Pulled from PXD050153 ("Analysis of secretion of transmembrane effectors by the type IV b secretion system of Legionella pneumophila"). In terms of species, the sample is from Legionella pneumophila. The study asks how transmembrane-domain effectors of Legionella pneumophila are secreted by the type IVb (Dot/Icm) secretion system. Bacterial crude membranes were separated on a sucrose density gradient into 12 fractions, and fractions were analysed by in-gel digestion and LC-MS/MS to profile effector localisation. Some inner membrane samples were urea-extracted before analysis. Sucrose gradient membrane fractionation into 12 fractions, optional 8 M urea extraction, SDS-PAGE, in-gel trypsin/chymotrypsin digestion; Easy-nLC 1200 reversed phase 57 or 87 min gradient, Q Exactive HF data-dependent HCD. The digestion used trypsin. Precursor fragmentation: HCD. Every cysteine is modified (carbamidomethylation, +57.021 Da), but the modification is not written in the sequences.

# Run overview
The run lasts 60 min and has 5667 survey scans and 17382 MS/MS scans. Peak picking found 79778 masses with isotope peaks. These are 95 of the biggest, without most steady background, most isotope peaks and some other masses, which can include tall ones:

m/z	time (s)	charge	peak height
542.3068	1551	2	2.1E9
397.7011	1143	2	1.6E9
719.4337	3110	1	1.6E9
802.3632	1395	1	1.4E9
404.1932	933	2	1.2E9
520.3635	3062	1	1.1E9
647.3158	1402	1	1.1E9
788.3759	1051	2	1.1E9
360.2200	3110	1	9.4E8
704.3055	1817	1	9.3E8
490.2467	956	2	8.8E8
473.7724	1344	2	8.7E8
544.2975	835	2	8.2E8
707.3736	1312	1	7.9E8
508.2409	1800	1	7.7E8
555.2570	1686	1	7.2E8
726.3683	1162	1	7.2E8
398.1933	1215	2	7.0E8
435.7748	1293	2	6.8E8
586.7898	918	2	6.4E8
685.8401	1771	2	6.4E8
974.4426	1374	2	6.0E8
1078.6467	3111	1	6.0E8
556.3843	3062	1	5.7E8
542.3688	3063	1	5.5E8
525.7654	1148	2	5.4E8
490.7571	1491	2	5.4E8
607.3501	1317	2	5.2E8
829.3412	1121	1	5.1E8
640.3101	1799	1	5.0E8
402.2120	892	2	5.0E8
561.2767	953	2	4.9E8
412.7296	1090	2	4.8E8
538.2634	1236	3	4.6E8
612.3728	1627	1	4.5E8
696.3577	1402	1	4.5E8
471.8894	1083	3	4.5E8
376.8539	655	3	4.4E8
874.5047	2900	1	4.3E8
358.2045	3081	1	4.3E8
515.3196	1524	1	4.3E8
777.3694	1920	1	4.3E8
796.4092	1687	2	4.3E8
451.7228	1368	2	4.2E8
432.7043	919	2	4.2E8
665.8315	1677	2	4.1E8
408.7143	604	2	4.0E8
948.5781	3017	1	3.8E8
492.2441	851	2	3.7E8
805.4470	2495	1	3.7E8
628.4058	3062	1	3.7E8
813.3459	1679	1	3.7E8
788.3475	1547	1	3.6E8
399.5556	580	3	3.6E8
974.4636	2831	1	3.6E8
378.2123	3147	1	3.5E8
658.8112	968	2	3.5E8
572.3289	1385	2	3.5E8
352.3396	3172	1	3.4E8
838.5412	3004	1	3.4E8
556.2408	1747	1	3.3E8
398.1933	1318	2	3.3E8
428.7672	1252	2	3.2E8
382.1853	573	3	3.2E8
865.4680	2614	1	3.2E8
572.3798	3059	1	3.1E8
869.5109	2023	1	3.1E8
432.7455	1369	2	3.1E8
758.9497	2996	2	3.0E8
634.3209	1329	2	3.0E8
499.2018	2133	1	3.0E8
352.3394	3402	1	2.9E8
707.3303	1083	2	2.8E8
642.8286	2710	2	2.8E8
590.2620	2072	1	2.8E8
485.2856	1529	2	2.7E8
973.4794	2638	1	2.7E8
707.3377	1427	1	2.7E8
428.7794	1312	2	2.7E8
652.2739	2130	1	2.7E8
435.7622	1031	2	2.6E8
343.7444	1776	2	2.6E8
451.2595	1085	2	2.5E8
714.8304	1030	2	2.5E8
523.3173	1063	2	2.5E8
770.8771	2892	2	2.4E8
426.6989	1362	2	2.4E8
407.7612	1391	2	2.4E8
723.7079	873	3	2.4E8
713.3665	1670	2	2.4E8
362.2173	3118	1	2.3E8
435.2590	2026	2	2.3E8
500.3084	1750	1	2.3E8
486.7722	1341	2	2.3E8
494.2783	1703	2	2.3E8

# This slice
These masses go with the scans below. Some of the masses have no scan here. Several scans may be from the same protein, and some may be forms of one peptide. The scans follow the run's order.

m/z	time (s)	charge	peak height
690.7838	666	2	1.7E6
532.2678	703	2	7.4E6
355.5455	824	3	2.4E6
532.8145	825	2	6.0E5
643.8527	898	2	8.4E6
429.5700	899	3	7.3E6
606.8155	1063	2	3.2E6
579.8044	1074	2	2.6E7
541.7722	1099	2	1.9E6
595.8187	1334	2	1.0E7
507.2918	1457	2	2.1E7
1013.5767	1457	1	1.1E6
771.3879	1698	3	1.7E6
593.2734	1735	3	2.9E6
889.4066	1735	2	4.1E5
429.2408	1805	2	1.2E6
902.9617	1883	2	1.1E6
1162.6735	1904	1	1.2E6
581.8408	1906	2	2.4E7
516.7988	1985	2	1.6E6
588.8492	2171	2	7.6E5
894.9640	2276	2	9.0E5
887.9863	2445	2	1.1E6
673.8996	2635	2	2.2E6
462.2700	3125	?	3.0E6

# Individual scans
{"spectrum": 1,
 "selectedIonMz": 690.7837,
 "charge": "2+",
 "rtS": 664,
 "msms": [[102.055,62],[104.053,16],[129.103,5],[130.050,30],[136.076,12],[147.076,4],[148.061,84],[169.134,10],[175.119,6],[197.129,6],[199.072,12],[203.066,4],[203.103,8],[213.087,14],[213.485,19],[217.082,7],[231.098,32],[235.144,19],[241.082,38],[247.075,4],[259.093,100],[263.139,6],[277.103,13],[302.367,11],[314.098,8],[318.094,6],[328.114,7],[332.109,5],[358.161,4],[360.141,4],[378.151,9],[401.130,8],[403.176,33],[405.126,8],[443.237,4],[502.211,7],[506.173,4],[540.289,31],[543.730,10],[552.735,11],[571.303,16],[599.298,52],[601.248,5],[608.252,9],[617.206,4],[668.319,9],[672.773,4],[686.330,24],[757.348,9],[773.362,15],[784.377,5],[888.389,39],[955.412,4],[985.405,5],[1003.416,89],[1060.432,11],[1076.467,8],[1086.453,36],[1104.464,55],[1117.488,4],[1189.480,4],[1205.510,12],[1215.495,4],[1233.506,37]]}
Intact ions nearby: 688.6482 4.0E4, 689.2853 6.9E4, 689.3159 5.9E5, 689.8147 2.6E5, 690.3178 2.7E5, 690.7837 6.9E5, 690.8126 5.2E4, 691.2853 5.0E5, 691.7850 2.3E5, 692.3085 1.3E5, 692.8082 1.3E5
ID: MDRPVSSDDTEE [99%]
Assignments: y2-H2O 259.093, b9 1003.416, y1 148.061, immonium E 102.055, b10 1104.464, b5 599.298, b8 888.389, b11 1233.506, b10-H2O 1086.453, b3 403.176, int(TE) 231.098, y1-H2O 130.050, b6 686.330, a5 571.303, immonium M 104.053, b7 773.362, int(TE-H2O) 213.087, y2 277.103, int(DT-H2O) 199.072, a11 1205.510, b10^2+ 552.735, int(PV-CO) 169.134, b10-H2O^2+ 543.730, y3 378.151, b11-H2O^2+ 608.252, b6-H2O 668.319, int(DDT-H2O) 314.098, int(TE-CO) 203.103, a10 1076.467, int(SSDD) 405.126, int(DT) 217.082, b9^2+ 502.211, int(PV) 197.129, int(SDD) 318.094, b9-H2O 985.405, int(DDT) 332.109, int(PVSSDD) 601.248, y3-H2O 360.141, b2 247.075, int(SD) 203.066, b11-H2O 1215.495

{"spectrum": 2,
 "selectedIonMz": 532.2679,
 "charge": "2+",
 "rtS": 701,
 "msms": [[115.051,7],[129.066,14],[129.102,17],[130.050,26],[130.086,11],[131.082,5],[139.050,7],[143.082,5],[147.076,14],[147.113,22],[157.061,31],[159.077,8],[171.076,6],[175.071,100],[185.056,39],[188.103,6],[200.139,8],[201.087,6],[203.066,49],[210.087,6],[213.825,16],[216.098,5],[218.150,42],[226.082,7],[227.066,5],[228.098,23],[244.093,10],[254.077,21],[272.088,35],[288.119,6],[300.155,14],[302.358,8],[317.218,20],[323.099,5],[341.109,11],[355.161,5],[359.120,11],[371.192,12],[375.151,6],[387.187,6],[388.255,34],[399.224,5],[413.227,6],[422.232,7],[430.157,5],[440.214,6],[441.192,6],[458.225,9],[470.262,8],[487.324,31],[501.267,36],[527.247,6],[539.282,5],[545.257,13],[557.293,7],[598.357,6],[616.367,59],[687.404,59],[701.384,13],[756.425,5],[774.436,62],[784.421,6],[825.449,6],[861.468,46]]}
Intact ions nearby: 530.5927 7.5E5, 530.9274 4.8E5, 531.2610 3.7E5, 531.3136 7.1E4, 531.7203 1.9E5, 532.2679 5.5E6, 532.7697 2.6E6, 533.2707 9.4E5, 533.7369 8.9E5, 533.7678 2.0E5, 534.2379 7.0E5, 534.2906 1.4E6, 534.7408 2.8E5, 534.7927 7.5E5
ID: DSSSAEVAVAK [99%]
Assignments: a2 175.071, y8 774.436, y7 687.404, y6 616.367, b2 203.066, y9 861.468, y2 218.150, b2-H2O 185.056, b3-H2O 272.088, y4 388.255, y5 487.324, y1 147.113, y3 317.218, y1-H2O 129.102, int(AEV) 300.155, int(AEVA) 371.192, b4-H2O 359.120, y1-NH3 130.086, int(SA) 159.077, y2-H2O 200.139, y9-H2O^2+ 422.232, int(SAE) 288.119, int(SAEV) 387.187, y6-H2O 598.357, int(AE) 201.087, int(SSAE) 375.151, int(SA-CO) 131.082, y8-H2O 756.425, int(EVAV) 399.224, b5-H2O 430.157

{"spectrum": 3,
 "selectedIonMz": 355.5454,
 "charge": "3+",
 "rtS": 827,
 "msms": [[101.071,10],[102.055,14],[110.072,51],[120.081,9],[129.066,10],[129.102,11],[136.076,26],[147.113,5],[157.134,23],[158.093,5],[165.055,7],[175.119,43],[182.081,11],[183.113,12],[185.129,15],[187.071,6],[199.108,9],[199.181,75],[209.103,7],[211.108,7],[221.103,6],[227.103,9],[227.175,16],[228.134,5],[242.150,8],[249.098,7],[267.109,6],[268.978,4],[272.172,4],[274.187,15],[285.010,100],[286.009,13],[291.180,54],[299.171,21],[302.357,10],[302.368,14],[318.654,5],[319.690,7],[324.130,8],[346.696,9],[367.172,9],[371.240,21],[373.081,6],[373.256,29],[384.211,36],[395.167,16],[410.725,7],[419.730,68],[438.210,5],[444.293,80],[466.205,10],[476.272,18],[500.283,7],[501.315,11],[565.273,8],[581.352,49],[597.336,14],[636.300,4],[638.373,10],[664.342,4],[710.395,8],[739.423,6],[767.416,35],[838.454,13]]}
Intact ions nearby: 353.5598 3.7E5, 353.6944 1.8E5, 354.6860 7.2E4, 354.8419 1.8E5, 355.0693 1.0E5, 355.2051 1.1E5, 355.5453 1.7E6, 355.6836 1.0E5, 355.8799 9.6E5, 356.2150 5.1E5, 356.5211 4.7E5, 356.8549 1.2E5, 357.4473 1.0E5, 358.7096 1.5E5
ID: ILAGEHAVVR [99%]
Assignments: y4 444.293, a2 199.181, y8^2+ 419.730, y5^2+ 291.180, immonium H 110.072, y5 581.352, y1 175.119, y7^2+ 384.211, y7 767.416, y3 373.256, int(LA-CO) 157.134, y9^2+ 476.272, int(AGEH) 395.167, b2 227.175, int(LA) 185.129, y2 274.187, immonium E 102.055, y8 838.454, int(AG-CO) 101.071, int(AG) 129.066, int(LAG) 242.150, int(GEH) 324.130, y6 710.395, y8-H2O^2+ 410.725, int(HA) 209.103, int(EH-H2O) 249.098, int(GE) 187.071, int(EH) 267.109, y1-NH3 158.093

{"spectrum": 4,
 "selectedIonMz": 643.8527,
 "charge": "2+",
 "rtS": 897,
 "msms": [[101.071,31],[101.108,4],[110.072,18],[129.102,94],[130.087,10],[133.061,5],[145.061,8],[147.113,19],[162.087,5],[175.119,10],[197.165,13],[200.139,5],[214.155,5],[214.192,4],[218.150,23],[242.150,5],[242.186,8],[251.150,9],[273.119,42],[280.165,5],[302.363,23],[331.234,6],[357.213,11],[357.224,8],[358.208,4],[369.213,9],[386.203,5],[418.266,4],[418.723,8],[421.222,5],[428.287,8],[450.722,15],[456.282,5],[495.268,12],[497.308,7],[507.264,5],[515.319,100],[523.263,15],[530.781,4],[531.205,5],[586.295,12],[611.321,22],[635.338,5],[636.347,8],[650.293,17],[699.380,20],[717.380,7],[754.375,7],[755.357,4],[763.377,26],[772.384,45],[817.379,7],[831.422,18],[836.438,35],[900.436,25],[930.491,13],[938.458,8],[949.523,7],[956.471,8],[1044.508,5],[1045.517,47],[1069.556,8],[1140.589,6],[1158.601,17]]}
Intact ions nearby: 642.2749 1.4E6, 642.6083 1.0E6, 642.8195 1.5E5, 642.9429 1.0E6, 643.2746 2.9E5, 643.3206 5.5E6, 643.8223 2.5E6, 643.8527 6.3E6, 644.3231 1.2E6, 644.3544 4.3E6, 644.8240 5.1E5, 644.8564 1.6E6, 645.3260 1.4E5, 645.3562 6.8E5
ID: KIDVNSDPSLAK [99%]
Assignments: y5 515.319, y1-H2O 129.102, y10 1045.517, b7 772.384, y2 218.150, y1 147.113, y8 831.422, y11 1158.601, y10^2+ 523.263, y9 930.491, b3 357.213, y1-NH3 130.087, int(PSLA) 369.213, b10 1069.556, a4 428.287, b9-H2O 938.458, b2 242.186, b9 956.471, y7 717.380, b7-H2O 754.375, y5-H2O 497.308, b11 1140.589, y3 331.234, b4 456.282, p-NH3^2+ 635.338, y2-H2O 200.139, y4 418.266, b7-NH3 755.357, a2 214.192, a1 101.108

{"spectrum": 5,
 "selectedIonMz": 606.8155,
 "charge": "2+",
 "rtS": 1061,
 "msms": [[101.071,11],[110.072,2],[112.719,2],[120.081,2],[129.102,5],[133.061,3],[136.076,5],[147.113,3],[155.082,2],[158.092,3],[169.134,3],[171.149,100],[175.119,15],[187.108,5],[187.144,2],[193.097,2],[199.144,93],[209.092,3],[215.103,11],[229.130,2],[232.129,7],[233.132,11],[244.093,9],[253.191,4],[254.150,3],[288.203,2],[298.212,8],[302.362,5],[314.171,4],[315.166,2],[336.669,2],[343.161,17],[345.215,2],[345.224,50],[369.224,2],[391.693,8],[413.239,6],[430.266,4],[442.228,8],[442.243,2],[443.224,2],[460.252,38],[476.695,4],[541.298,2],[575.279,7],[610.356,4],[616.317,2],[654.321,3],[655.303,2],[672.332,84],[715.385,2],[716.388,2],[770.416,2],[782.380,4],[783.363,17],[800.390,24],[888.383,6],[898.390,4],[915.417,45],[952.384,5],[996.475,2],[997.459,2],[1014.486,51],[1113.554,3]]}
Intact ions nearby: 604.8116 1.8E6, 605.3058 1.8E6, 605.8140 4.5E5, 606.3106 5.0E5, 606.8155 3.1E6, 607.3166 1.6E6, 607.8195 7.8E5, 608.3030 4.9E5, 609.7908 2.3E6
ID: VVVDQPDN(deam)GLR [99%]
Assignments: a2 171.149, b2 199.144, y6 672.332, y9 1014.486, y3 345.224, y8 915.417, y4 460.252, y7 800.390, y7-NH3 783.363, int(VDQ) 343.161, y1 175.119, int(VD) 215.103, immonium Q 101.071, int(DQ) 244.093, b3 298.212, y7-H2O^2+ 391.693, int(VVDQ) 442.228, y5 575.279, b4 413.239, int(VD-CO) 187.108, y7-H2O 782.380, y8-NH3 898.390, int(VVD) 314.171, y6-H2O 654.321, y1-NH3 158.092, y10 1113.554, b5 541.298, y6-NH3 655.303, y9-H2O 996.475, y4-H2O 442.243, y6^2+ 336.669, y4-NH3 443.224, y2 288.203, y9-NH3 997.459

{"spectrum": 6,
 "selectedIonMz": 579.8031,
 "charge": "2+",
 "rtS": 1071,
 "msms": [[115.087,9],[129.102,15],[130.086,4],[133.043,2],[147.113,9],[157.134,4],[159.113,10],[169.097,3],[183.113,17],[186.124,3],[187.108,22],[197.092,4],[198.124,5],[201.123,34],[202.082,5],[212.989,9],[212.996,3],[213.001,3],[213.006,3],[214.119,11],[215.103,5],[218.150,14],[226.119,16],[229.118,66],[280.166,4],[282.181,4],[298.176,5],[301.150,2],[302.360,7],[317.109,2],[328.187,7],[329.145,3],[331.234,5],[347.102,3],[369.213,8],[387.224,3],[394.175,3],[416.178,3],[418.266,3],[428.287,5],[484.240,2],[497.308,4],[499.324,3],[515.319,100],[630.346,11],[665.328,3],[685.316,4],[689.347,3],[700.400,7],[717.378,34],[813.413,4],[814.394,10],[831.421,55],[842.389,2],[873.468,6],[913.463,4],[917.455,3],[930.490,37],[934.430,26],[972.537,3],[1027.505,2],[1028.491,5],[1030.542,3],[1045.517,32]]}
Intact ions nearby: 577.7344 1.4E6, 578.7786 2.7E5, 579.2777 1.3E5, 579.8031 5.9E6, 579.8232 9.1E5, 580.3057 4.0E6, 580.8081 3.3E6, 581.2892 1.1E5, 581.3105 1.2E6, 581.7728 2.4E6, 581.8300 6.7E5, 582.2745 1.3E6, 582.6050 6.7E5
Compared with scan 4, the neutral mass is about 128.10 Da lighter. Recurring here: scan 4's y2, y3, y4, y5, y7, y8, y9 and y10. Moved by the same mass: scan 4's b3 to 229.118 (b2 here), b4 to 328.187 (b3 here).
ID: IDVNSDPSLAK [99%]
Assignments: y5 515.319, b2 229.118, y8 831.421, y9 930.490, y7 717.378, a2 201.123, y10 1045.517, int(DV-CO) 187.108, y1-H2O 129.102, y2 218.150, y6 630.346, int(VN) 214.119, y8-NH3 814.394, y1 147.113, int(PSLA) 369.213, b3 328.187, int(DV) 215.103, y3 331.234, int(PSL) 298.176, y10-NH3 1028.491, int(NS) 202.082, y1-NH3 130.086, int(PSL-H2O) 280.166, y9-NH3 913.463, y5-H2O 497.308, y8-H2O 813.413, int(VN-CO) 186.124, int(DVNS) 416.178, int(DVN) 329.145, y4 418.266, y10-H2O 1027.505, int(VNS) 301.150, int(NSD) 317.109

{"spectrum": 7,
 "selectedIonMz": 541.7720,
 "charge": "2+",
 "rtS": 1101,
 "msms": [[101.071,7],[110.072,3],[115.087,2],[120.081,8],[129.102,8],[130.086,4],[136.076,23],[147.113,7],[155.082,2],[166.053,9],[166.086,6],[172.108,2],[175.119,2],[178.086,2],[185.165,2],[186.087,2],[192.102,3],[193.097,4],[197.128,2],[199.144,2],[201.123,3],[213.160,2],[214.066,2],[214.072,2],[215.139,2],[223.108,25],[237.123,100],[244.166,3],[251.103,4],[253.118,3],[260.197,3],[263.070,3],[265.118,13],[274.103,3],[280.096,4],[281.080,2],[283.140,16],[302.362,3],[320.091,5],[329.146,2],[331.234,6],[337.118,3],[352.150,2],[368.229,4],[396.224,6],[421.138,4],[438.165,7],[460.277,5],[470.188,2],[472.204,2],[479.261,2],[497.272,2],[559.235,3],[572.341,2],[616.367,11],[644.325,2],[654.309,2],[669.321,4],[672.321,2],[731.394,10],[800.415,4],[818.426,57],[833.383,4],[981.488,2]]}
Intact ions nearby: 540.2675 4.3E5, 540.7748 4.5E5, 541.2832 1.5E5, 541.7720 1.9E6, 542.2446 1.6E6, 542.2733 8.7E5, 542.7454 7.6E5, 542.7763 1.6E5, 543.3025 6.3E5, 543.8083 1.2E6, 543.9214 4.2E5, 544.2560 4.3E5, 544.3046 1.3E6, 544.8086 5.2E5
ID: TYSN(deam)GVEALK [99%]
Assignments: a2 237.123, y8 818.426, int(YS-CO) 223.108, immonium Y 136.076, b2 265.118, y6 616.367, y7 731.394, y1-H2O 129.102, y1 147.113, y3 331.234, y4 460.277, y1-NH3 130.086, y8-H2O 800.415, int(YS) 251.103, y2 260.197, b3 352.150, y9 981.488

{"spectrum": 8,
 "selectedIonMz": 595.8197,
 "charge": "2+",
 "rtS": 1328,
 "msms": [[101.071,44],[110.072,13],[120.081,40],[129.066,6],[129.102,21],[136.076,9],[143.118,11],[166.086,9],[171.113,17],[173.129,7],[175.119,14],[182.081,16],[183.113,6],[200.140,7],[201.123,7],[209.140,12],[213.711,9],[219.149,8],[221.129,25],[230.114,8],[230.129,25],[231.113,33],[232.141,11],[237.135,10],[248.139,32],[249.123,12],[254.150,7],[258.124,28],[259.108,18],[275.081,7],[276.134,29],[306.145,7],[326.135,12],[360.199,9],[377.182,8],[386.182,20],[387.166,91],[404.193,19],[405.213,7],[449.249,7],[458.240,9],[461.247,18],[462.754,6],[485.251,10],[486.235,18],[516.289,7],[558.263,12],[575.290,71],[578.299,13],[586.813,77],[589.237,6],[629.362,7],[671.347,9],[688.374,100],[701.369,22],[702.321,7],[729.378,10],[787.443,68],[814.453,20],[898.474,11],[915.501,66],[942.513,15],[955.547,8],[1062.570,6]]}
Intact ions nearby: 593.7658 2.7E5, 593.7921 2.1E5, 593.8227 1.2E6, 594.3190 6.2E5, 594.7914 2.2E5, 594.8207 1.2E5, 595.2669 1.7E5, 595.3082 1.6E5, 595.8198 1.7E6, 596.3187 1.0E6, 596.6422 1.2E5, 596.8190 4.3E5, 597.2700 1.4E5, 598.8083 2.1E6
ID: QFQVLNTQGR [99%]
Assignments: y6 688.374, b3-NH3 387.166, p-H2O^2+ 586.813, y5 575.290, y7 787.443, y8 915.501, a1 101.071, immonium F 120.081, a2 248.139, b2 276.134, b2-H2O 258.124, b3-H2O 386.182, b3 404.193, y4 461.247, b4-NH3 486.235, b2-NH3 259.108, y1 175.119, y5-NH3 558.263, y2 232.141, y8-NH3 898.474, b4-H2O 485.251, y6-NH3 671.347, y3 360.199, int(TQ) 230.114, y8-H2O^2+ 449.249, y9 1062.570

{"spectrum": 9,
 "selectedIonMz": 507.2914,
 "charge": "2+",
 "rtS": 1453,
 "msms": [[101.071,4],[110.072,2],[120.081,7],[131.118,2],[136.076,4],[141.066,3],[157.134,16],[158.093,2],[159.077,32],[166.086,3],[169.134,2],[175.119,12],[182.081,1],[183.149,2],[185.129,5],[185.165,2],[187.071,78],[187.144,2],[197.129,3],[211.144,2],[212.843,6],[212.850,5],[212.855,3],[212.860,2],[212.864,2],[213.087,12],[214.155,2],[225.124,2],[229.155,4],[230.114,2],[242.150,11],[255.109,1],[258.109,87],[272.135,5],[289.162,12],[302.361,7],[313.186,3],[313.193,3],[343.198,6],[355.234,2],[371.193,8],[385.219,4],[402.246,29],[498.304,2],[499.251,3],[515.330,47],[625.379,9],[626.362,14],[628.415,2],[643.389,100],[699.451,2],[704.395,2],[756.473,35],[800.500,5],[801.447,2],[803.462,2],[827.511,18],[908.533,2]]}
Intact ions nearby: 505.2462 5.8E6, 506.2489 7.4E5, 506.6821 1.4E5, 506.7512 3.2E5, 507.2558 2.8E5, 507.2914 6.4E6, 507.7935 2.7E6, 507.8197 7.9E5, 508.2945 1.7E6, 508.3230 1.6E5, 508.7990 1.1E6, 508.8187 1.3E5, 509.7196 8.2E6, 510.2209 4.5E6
ID: DAAIQIINR [99%]
Assignments: y5 643.389, b3 258.109, b2 187.071, y4 515.330, y6 756.473, a2 159.077, y3 402.246, y7 827.511, int(AI-CO) 157.134, y5-NH3 626.362, y1 175.119, y2 289.162, int(IQ) 242.150, b4 371.193, a4 343.198, y2-NH3 272.135, int(AI) 185.129, y3-NH3 385.219, immonium Q 101.071, b5 499.251, int(AIQ) 313.186, int(IQI) 355.234, int(IQ-CO) 214.155, y4-NH3 498.304, y1-NH3 158.093, a3 230.114

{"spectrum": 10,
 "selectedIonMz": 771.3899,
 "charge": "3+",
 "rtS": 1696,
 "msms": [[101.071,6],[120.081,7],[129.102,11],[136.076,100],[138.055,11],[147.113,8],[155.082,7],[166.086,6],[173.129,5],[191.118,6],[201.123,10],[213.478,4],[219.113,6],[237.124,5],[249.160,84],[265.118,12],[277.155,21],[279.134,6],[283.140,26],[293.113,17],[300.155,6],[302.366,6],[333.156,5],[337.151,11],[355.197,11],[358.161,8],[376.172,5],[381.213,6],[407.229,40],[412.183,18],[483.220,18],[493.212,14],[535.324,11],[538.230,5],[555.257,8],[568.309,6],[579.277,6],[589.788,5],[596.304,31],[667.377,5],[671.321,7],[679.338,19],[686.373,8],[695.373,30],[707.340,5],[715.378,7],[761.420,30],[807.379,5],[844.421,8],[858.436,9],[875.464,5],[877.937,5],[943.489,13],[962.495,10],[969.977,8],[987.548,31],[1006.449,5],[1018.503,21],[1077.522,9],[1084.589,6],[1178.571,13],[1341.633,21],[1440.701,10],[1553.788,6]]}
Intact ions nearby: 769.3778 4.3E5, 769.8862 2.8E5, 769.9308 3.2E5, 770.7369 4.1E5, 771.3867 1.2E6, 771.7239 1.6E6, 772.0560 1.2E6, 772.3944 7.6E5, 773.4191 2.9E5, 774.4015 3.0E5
ID: IYPGQEALVYTDSNPEKPYK [99%]
Assignments: immonium Y 136.076, a2 249.160, y3 407.229, int(PGQEAL) 596.304, y6 761.420, int(PGQ) 283.140, b2 277.155, y11 1341.633, y18^2+ 1018.503, y18^3+ 679.338, int(PGQEA) 483.220, int(PGQE) 412.183, y10 1178.571, int(YT) 265.118, y4 535.324, int(PEK) 355.197, y1-H2O 129.102, y8 962.495, y12 1440.701, y7-NH3 858.436, y9 1077.522, y17^2+ 969.977, y1 147.113, y11^2+ 671.321, int(PG) 155.082, y6^2+ 381.213, immonium Q 101.071, y13 1553.788, y7 875.464, int(YT-CO) 237.124, y10^2+ 589.788

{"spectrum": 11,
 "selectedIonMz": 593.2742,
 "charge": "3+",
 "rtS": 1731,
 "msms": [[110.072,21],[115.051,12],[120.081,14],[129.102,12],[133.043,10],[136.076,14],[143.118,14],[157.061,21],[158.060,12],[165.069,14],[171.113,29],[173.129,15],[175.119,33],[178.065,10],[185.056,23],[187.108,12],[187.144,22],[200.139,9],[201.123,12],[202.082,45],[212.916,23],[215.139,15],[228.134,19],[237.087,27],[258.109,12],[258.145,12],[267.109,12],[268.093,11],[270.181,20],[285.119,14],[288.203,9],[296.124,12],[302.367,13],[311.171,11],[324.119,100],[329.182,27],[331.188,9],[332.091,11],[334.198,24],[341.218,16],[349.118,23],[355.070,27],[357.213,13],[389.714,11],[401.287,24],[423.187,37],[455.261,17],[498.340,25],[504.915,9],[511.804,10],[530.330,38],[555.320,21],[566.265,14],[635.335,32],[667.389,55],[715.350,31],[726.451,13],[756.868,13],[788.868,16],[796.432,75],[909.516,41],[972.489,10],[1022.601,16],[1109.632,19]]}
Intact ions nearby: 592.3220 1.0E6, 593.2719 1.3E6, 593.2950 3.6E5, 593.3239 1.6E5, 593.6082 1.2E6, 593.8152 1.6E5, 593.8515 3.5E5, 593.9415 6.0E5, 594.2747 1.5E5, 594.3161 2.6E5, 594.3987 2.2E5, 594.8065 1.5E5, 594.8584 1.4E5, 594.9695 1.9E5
ID: SNM(ox)CCSLIEHELIR [99%]
Assignments: y6 796.432, y5 667.389, b2 202.082, y7 909.516, y4 530.330, y1 175.119, y10^2+ 635.335, y11^2+ 715.350, y3 401.287, y5^2+ 334.198, b3 349.118, b2-NH3 185.056, y9^2+ 555.320, immonium H 110.072, y9 1109.632, y7^2+ 455.261, y12^2+ 788.868, y8 1022.601, int(SL-CO) 173.129, b3-CH4SO 285.119, y12-CH4SO^2+ 756.868, int(SL) 201.123, int(EH) 267.109, b3-NH3 332.091, y6-H2O^2+ 389.714, y8^2+ 511.804, immonium C(cam) 133.043, y2 288.203

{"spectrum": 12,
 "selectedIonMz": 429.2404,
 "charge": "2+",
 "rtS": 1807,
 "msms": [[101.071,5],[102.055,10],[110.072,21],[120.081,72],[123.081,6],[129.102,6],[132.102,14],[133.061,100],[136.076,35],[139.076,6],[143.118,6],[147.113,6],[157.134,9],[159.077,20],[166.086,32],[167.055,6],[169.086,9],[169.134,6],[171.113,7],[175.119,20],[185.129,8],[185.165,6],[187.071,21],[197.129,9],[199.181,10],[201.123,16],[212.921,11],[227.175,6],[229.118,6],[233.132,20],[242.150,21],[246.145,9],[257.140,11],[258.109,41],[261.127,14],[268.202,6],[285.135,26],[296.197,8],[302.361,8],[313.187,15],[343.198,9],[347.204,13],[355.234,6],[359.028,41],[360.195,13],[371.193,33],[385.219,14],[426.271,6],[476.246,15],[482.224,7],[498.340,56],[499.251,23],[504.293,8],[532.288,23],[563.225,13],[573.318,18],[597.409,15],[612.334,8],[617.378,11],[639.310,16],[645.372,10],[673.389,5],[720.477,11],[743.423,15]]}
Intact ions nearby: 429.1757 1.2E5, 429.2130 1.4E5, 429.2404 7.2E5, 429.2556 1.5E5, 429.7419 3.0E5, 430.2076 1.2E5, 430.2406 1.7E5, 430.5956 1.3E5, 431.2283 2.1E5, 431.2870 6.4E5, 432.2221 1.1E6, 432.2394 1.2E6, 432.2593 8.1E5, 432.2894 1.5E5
Compared with scan 9, this peptide measures about 156.10 Da lighter. The peaks in common include scan 9's b2, b3, b4 and b5. Moved by the same mass: scan 9's y2 to 133.061 (y1 here), y3 to 246.145 (y2 here).
ID: DAAIQIIN [99%]
Assignments: y1 133.061, b3 258.109, b4 371.193, b5 499.251, b2 187.071, a2 159.077, int(AIQ) 313.187, a4 343.198, y2 246.145, b6 612.334, b5-NH3 482.224, y2-NH3 229.118, int(AIQI) 426.271, int(IQI) 355.234, immonium Q 101.071

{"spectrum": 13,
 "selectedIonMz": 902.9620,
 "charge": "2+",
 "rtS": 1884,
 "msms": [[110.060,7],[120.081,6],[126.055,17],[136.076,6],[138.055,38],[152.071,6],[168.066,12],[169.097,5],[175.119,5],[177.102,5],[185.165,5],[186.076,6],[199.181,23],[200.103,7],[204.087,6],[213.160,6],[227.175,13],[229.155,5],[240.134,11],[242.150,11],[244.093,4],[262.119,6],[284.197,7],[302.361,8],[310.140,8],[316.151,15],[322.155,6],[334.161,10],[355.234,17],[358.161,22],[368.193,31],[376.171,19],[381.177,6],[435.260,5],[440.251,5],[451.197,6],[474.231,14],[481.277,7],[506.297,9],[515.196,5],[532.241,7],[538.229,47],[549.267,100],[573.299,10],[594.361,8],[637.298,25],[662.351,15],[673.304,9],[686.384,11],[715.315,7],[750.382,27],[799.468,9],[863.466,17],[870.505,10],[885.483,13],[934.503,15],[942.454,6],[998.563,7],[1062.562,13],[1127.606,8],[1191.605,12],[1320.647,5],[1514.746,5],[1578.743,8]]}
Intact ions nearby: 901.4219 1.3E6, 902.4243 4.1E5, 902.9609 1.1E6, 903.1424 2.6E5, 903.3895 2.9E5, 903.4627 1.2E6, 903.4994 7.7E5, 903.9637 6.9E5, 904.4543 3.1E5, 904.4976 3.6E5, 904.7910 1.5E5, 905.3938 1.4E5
ID: ILGSNEEQALLVSEM(ox)R [99%]
Assignments: y4 538.229, y6 750.382, y5 637.298, a2 199.181, y7 863.466, y8 934.503, int(VSE) 316.151, y4-CH4SO 474.231, y9 1062.562, b2 227.175, y10 1191.605, y6-CH4SO 686.384, y5-CH4SO 573.299, y8-CH4SO 870.505, y7-CH4SO 799.468, y10-CH4SO 1127.606, y14 1578.743, y9-CH4SO 998.563, b3 284.197, b9 942.454, y2 322.155, y3 451.197, y11 1320.647, y1 175.119, y14-CH4SO 1514.746

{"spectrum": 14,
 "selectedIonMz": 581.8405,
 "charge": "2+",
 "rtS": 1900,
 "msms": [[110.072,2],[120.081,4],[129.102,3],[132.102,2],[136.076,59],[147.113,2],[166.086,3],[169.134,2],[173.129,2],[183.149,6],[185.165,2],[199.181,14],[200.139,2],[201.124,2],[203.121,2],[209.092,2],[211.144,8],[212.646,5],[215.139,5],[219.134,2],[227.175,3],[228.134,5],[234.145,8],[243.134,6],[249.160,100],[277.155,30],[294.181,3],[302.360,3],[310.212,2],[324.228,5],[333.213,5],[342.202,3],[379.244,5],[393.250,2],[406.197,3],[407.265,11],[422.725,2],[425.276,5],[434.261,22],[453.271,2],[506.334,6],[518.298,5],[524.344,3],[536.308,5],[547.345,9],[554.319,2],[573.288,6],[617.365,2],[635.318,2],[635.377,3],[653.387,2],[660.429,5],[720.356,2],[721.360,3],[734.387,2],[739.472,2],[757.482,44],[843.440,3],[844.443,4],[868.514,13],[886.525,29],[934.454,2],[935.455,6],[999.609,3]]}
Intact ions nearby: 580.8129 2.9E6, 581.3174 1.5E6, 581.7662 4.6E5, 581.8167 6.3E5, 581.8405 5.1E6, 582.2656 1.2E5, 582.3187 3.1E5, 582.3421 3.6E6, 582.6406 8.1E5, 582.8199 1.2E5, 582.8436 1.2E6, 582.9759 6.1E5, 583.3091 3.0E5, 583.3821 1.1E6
ID: YIEPLITVSK [99%]
Assignments: a2 249.160, immonium Y 136.076, y7 757.482, b2 277.155, y8 886.525, y4 434.261, int(LI-CO) 199.181, y8-H2O 868.514, y5 547.345, y2 234.145, int(PL) 211.144, int(PL-CO) 183.149, int(IE) 243.134, y7^2+ 379.244, int(IT) 215.139, int(PLIT) 425.276, y6 660.429, int(PLI) 324.228, y3 333.213, y1-H2O 129.102, b3 406.197, int(LI) 227.175, y9 999.609, int(PLITV) 524.344, y1 147.113, y7-H2O 739.472, int(IEPL) 453.271, int(TV-CO) 173.129, int(TV) 201.124

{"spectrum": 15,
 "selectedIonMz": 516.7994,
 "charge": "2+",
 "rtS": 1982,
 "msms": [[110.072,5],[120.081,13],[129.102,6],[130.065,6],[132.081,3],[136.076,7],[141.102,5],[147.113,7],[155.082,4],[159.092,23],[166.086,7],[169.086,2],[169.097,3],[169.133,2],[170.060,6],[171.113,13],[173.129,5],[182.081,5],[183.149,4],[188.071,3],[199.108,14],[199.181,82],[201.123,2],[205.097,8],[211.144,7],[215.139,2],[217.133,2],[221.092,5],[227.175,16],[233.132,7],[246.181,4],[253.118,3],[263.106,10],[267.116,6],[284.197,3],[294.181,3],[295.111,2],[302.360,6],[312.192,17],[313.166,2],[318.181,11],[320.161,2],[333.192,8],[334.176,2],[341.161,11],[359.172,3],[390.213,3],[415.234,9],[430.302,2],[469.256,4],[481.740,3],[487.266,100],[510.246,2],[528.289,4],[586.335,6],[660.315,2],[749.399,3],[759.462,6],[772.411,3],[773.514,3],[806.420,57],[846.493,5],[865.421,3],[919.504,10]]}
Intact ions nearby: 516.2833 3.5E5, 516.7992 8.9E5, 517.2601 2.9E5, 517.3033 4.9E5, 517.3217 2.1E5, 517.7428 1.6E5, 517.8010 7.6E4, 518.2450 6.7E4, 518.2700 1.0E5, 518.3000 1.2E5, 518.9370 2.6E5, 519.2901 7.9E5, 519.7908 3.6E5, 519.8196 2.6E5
ID: IIGYVPGWK [99%]
Assignments: y4 487.266, a2 199.181, y7 806.420, immonium W 159.092, b2 227.175, int(IG) 171.113, int(PGW) 341.161, y8 919.504, y2 333.192, immonium Y 136.076, y1 147.113, y5 586.335, y1-H2O 129.102, int(GY) 221.092, int(PG) 155.082, y4-H2O 469.256, y3 390.213, b3 284.197, y6 749.399, int(IGY) 334.176, int(GYV) 320.161

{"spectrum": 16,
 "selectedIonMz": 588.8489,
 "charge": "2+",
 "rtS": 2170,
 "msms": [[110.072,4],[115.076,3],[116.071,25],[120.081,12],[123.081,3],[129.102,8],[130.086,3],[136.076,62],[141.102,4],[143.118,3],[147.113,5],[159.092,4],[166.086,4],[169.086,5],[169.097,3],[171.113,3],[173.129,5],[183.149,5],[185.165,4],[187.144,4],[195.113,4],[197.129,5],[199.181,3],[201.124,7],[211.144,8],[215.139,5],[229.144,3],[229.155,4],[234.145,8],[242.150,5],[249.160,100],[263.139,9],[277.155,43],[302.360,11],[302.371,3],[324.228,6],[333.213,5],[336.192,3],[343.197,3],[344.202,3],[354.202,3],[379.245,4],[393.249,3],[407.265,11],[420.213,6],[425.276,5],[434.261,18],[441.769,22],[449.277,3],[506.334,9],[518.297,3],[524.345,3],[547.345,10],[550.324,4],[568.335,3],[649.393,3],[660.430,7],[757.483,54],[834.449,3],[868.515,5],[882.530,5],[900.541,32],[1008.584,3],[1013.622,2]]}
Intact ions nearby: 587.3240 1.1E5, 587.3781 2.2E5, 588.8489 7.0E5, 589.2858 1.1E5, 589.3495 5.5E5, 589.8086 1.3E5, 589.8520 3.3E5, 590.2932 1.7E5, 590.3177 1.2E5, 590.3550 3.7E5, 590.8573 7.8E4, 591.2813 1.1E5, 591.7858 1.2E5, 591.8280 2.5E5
Relative to scan 14, the neutral mass is about 14.02 Da heavier. Recurring here: scan 14's y1, y2, y3, y4, y5, y6, y7 and y7^2+. Shifted by that mass: scan 14's b3 to 420.213, y8 to 900.541, y9 to 1013.622.
ID: YIE(me)PLITVSK [90%]
Assignments: a2 249.160, immonium Y 136.076, y7 757.483, b2 277.155, y8 900.541, y8-H2O^2+ 441.769, y4 434.261, y5 547.345, y2 234.145, y1-H2O 129.102, int(PL) 211.144, y6 660.430, int(TV) 201.124, int(PLI) 324.228, b3 420.213, int(PLIT) 425.276, int(TV-CO) 173.129, y1 147.113, int(PL-CO) 183.149, int(IT) 215.139, y8-H2O 882.530, y3 333.213, int(IT-H2O) 197.129, int(IT-CO) 187.144, y7^2+ 379.245, int(PLITV) 524.345, int(IE(me)P-H2O) 336.192, int(IE(me)P) 354.202, y1-NH3 130.086, y9 1013.622

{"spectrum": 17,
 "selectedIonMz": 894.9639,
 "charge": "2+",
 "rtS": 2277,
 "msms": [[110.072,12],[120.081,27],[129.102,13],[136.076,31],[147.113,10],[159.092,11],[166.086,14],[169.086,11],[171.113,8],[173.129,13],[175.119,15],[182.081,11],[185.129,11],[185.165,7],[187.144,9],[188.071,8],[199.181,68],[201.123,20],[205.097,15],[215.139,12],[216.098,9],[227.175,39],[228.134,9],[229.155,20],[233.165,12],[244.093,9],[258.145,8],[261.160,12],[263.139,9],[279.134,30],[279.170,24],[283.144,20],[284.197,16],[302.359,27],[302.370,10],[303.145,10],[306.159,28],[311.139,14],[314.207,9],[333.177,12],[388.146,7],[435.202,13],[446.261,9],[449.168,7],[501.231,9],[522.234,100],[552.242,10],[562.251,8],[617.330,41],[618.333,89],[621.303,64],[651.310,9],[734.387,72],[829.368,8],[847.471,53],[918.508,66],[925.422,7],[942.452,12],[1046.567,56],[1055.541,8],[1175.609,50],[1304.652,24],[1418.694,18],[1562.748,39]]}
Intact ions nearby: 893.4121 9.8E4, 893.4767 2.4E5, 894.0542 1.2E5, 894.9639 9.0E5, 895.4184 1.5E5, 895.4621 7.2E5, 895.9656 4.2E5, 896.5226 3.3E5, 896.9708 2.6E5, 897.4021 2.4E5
Compared with scan 13, the neutral mass is about 16.00 Da lighter. The peaks in common include that scan's b2, b3, b9 and y1. Shifted by that mass: that scan's y2 to 306.159, y3 to 435.202, y4 to 522.234, y5 to 621.303, y6 to 734.387.
ID: ILGSNEEQALLVSEMR [99%]
Assignments: y4 522.234, y6 734.387, a2 199.181, y8 918.508, y5 621.303, y9 1046.567, y7 847.471, y10 1175.609, y14 1562.748, b2 227.175, y2 306.159, y11 1304.652, y12 1418.694, b3 284.197, y1 175.119, y3 435.202, b9 942.452, int(AL) 185.129, int(NE) 244.093, int(NE-CO) 216.098, b10 1055.541, int(LG) 171.113, int(LGS) 258.145, b9-NH3 925.422, int(GSNE) 388.146

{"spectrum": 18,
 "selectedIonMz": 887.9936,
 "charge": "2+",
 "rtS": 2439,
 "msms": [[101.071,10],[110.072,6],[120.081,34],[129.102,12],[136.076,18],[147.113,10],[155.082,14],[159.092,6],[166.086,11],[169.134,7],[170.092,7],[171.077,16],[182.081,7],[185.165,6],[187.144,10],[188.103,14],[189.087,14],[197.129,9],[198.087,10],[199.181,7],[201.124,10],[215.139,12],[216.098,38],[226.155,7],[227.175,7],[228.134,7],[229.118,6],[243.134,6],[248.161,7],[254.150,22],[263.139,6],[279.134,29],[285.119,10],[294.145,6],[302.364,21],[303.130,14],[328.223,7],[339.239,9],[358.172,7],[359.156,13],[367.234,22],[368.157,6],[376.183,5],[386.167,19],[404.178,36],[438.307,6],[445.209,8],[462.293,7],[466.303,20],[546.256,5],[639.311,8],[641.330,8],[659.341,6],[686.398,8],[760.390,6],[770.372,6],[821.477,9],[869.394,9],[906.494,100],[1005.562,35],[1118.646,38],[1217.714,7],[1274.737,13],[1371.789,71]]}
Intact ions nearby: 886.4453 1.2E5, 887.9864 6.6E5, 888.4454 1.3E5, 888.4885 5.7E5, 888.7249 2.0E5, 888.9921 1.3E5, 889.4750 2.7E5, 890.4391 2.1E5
ID: STNTPGVIVPAFETITK [90%]
Assignments: y8 906.494, y13 1371.789, int(TN) 216.098, y10 1118.646, b4 404.178, y9 1005.562, immonium F 120.081, int(PGV) 254.150, int(PGVI) 367.234, int(PGVIV) 466.303, b4-H2O 386.167, b2-H2O 171.077, int(TN-CO) 188.103, b3 303.130, b2 189.087, int(PG) 155.082, y12 1274.737, int(TI) 215.139, y1-H2O 129.102, int(TI-CO) 187.144, int(TN-H2O) 198.087, b3-H2O 285.119, y1 147.113, int(VP) 197.129, int(PAFE) 445.209, y13^2+ 686.398, b7-H2O 639.311, y4 462.293, int(VP-CO) 169.134, y2 248.161, y11 1217.714, int(PAFETI) 659.341, int(PAFET) 546.256, a4 376.183

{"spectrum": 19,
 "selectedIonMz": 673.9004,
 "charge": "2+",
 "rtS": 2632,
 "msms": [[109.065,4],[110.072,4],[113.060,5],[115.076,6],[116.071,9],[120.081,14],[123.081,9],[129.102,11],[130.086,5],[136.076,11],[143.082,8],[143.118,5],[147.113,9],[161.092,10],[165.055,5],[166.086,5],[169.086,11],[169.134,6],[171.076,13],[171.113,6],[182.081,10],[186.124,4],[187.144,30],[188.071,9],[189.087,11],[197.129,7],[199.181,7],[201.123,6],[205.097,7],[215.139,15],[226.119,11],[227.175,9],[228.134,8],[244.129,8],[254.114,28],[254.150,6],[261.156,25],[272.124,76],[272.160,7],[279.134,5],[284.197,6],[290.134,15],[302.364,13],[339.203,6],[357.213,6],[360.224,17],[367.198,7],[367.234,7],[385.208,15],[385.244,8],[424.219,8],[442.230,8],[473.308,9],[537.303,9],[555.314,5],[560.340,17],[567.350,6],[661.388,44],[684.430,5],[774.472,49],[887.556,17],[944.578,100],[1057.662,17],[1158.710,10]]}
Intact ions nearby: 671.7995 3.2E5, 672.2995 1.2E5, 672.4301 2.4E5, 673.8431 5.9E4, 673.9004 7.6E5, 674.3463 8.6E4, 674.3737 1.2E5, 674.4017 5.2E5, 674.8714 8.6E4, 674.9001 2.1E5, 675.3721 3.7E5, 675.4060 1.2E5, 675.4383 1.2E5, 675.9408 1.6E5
ID: STTIGLITSLVNK [99%]
Assignments: y9 944.578, b3-H2O 272.124, y7 774.472, y6 661.388, int(TI-CO) 187.144, y2 261.156, y8 887.556, y5 560.340, y3 360.224, y10 1057.662, int(TI) 215.139, b4-H2O 385.208, b3 290.134, b2-H2O 171.076, y1-H2O 129.102, b2 189.087, y11 1158.710, a2 161.092, int(LI) 227.175, y1 147.113, y4 473.308, y2-NH3 244.129, b5-H2O 442.230, int(TIGL) 385.244, int(LI-CO) 199.181, int(TIG) 272.160, int(TI-H2O) 197.129, int(TIG-H2O) 254.150, int(SL) 201.123, int(IGL) 284.197, int(IG) 171.113, int(IG-CO) 143.118, b6-H2O 555.314, y1-NH3 130.086

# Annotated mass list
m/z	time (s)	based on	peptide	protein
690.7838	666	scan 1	MDRPVSSDDTEE	rplQ
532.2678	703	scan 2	DSSSAEVAVAK	HlyD family secretion protein (Q5ZXS3)
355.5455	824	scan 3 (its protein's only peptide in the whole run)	ILAGEHAVVR	Mevalonate kinase (A0AAN5PK07) (rests on one peptide)
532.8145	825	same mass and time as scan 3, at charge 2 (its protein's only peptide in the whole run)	ILAGEHAVVR	Mevalonate kinase (A0AAN5PK07) (rests on one peptide)
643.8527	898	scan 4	KIDVNSDPSLAK	lptE
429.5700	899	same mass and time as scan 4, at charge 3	KIDVNSDPSLAK	lptE
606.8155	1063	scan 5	VVVDQPDN(deam)GLR	HlyD family secretion protein (Q5ZXS3)
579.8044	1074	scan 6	IDVNSDPSLAK	lptE
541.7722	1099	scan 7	TYSN(deam)GVEALK	ABC transporter ATP-binding protein (A0AAN2S0D2)
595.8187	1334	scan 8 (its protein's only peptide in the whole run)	QFQVLNTQGR	Heme lyase CcmF/NrfE family subunit (A0AAN5PJ00) (rests on one peptide)
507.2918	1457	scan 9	DAAIQIINR	lptE
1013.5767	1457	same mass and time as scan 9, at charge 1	DAAIQIINR	lptE
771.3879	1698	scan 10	IYPGQEALVYTDSNPEKPYK	HlyD family secretion protein (Q5ZXS3)
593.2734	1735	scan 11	SNM(ox)CCSLIEHELIR	rplQ
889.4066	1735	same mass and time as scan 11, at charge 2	SNM(ox)CCSLIEHELIR	rplQ
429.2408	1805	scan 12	DAAIQIIN	lptE
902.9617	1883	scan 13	ILGSNEEQALLVSEM(ox)R	lptE
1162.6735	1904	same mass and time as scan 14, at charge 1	YIEPLITVSK	rplQ
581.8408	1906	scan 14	YIEPLITVSK	rplQ
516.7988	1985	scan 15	IIGYVPGWK	chitinase (A0AAN5PK09)
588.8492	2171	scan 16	YIE(me)PLITVSK	rplQ
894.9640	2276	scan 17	ILGSNEEQALLVSEMR	lptE
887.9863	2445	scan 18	STNTPGVIVPAFETITK	chitinase (A0AAN5PK09)
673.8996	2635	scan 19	STTIGLITSLVNK	ABC transporter ATP-binding protein (A0AAN2S0D2)
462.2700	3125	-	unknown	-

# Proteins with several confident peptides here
- Scans 1, 11, 14 and 16: 3 peptides of Large ribosomal subunit protein bL17 (rplQ, Q5ZYL7). These scans cover residues 22-35, 47-56 and 116-127 of its 127 residues.
- Scans 2, 5 and 10: 3 peptides of HlyD family secretion protein (lpg0658, Q5ZXS3). These scans cover residues 136-146, 209-228 and 260-270 of its 285 residues.
- Scans 4, 6, 9, 12, 13 and 17: 5 peptides of LPS-assembly lipoprotein LptE (lptE, A0A2S6EZ63). These scans cover residues 60-71, 134-149 and 151-159 of its 163 residues.
- Scans 7 and 19: 2 peptides of ABC transporter ATP-binding protein (JBK99_08325, A0AAN2S0D2). These scans cover residues 12-21 and 44-56 of its 304 residues.
- Scans 15 and 18: 2 peptides of chitinase (JBJ86_13710, A0AAN5PK09). These scans cover residues 447-455 and 479-495 of its 783 residues.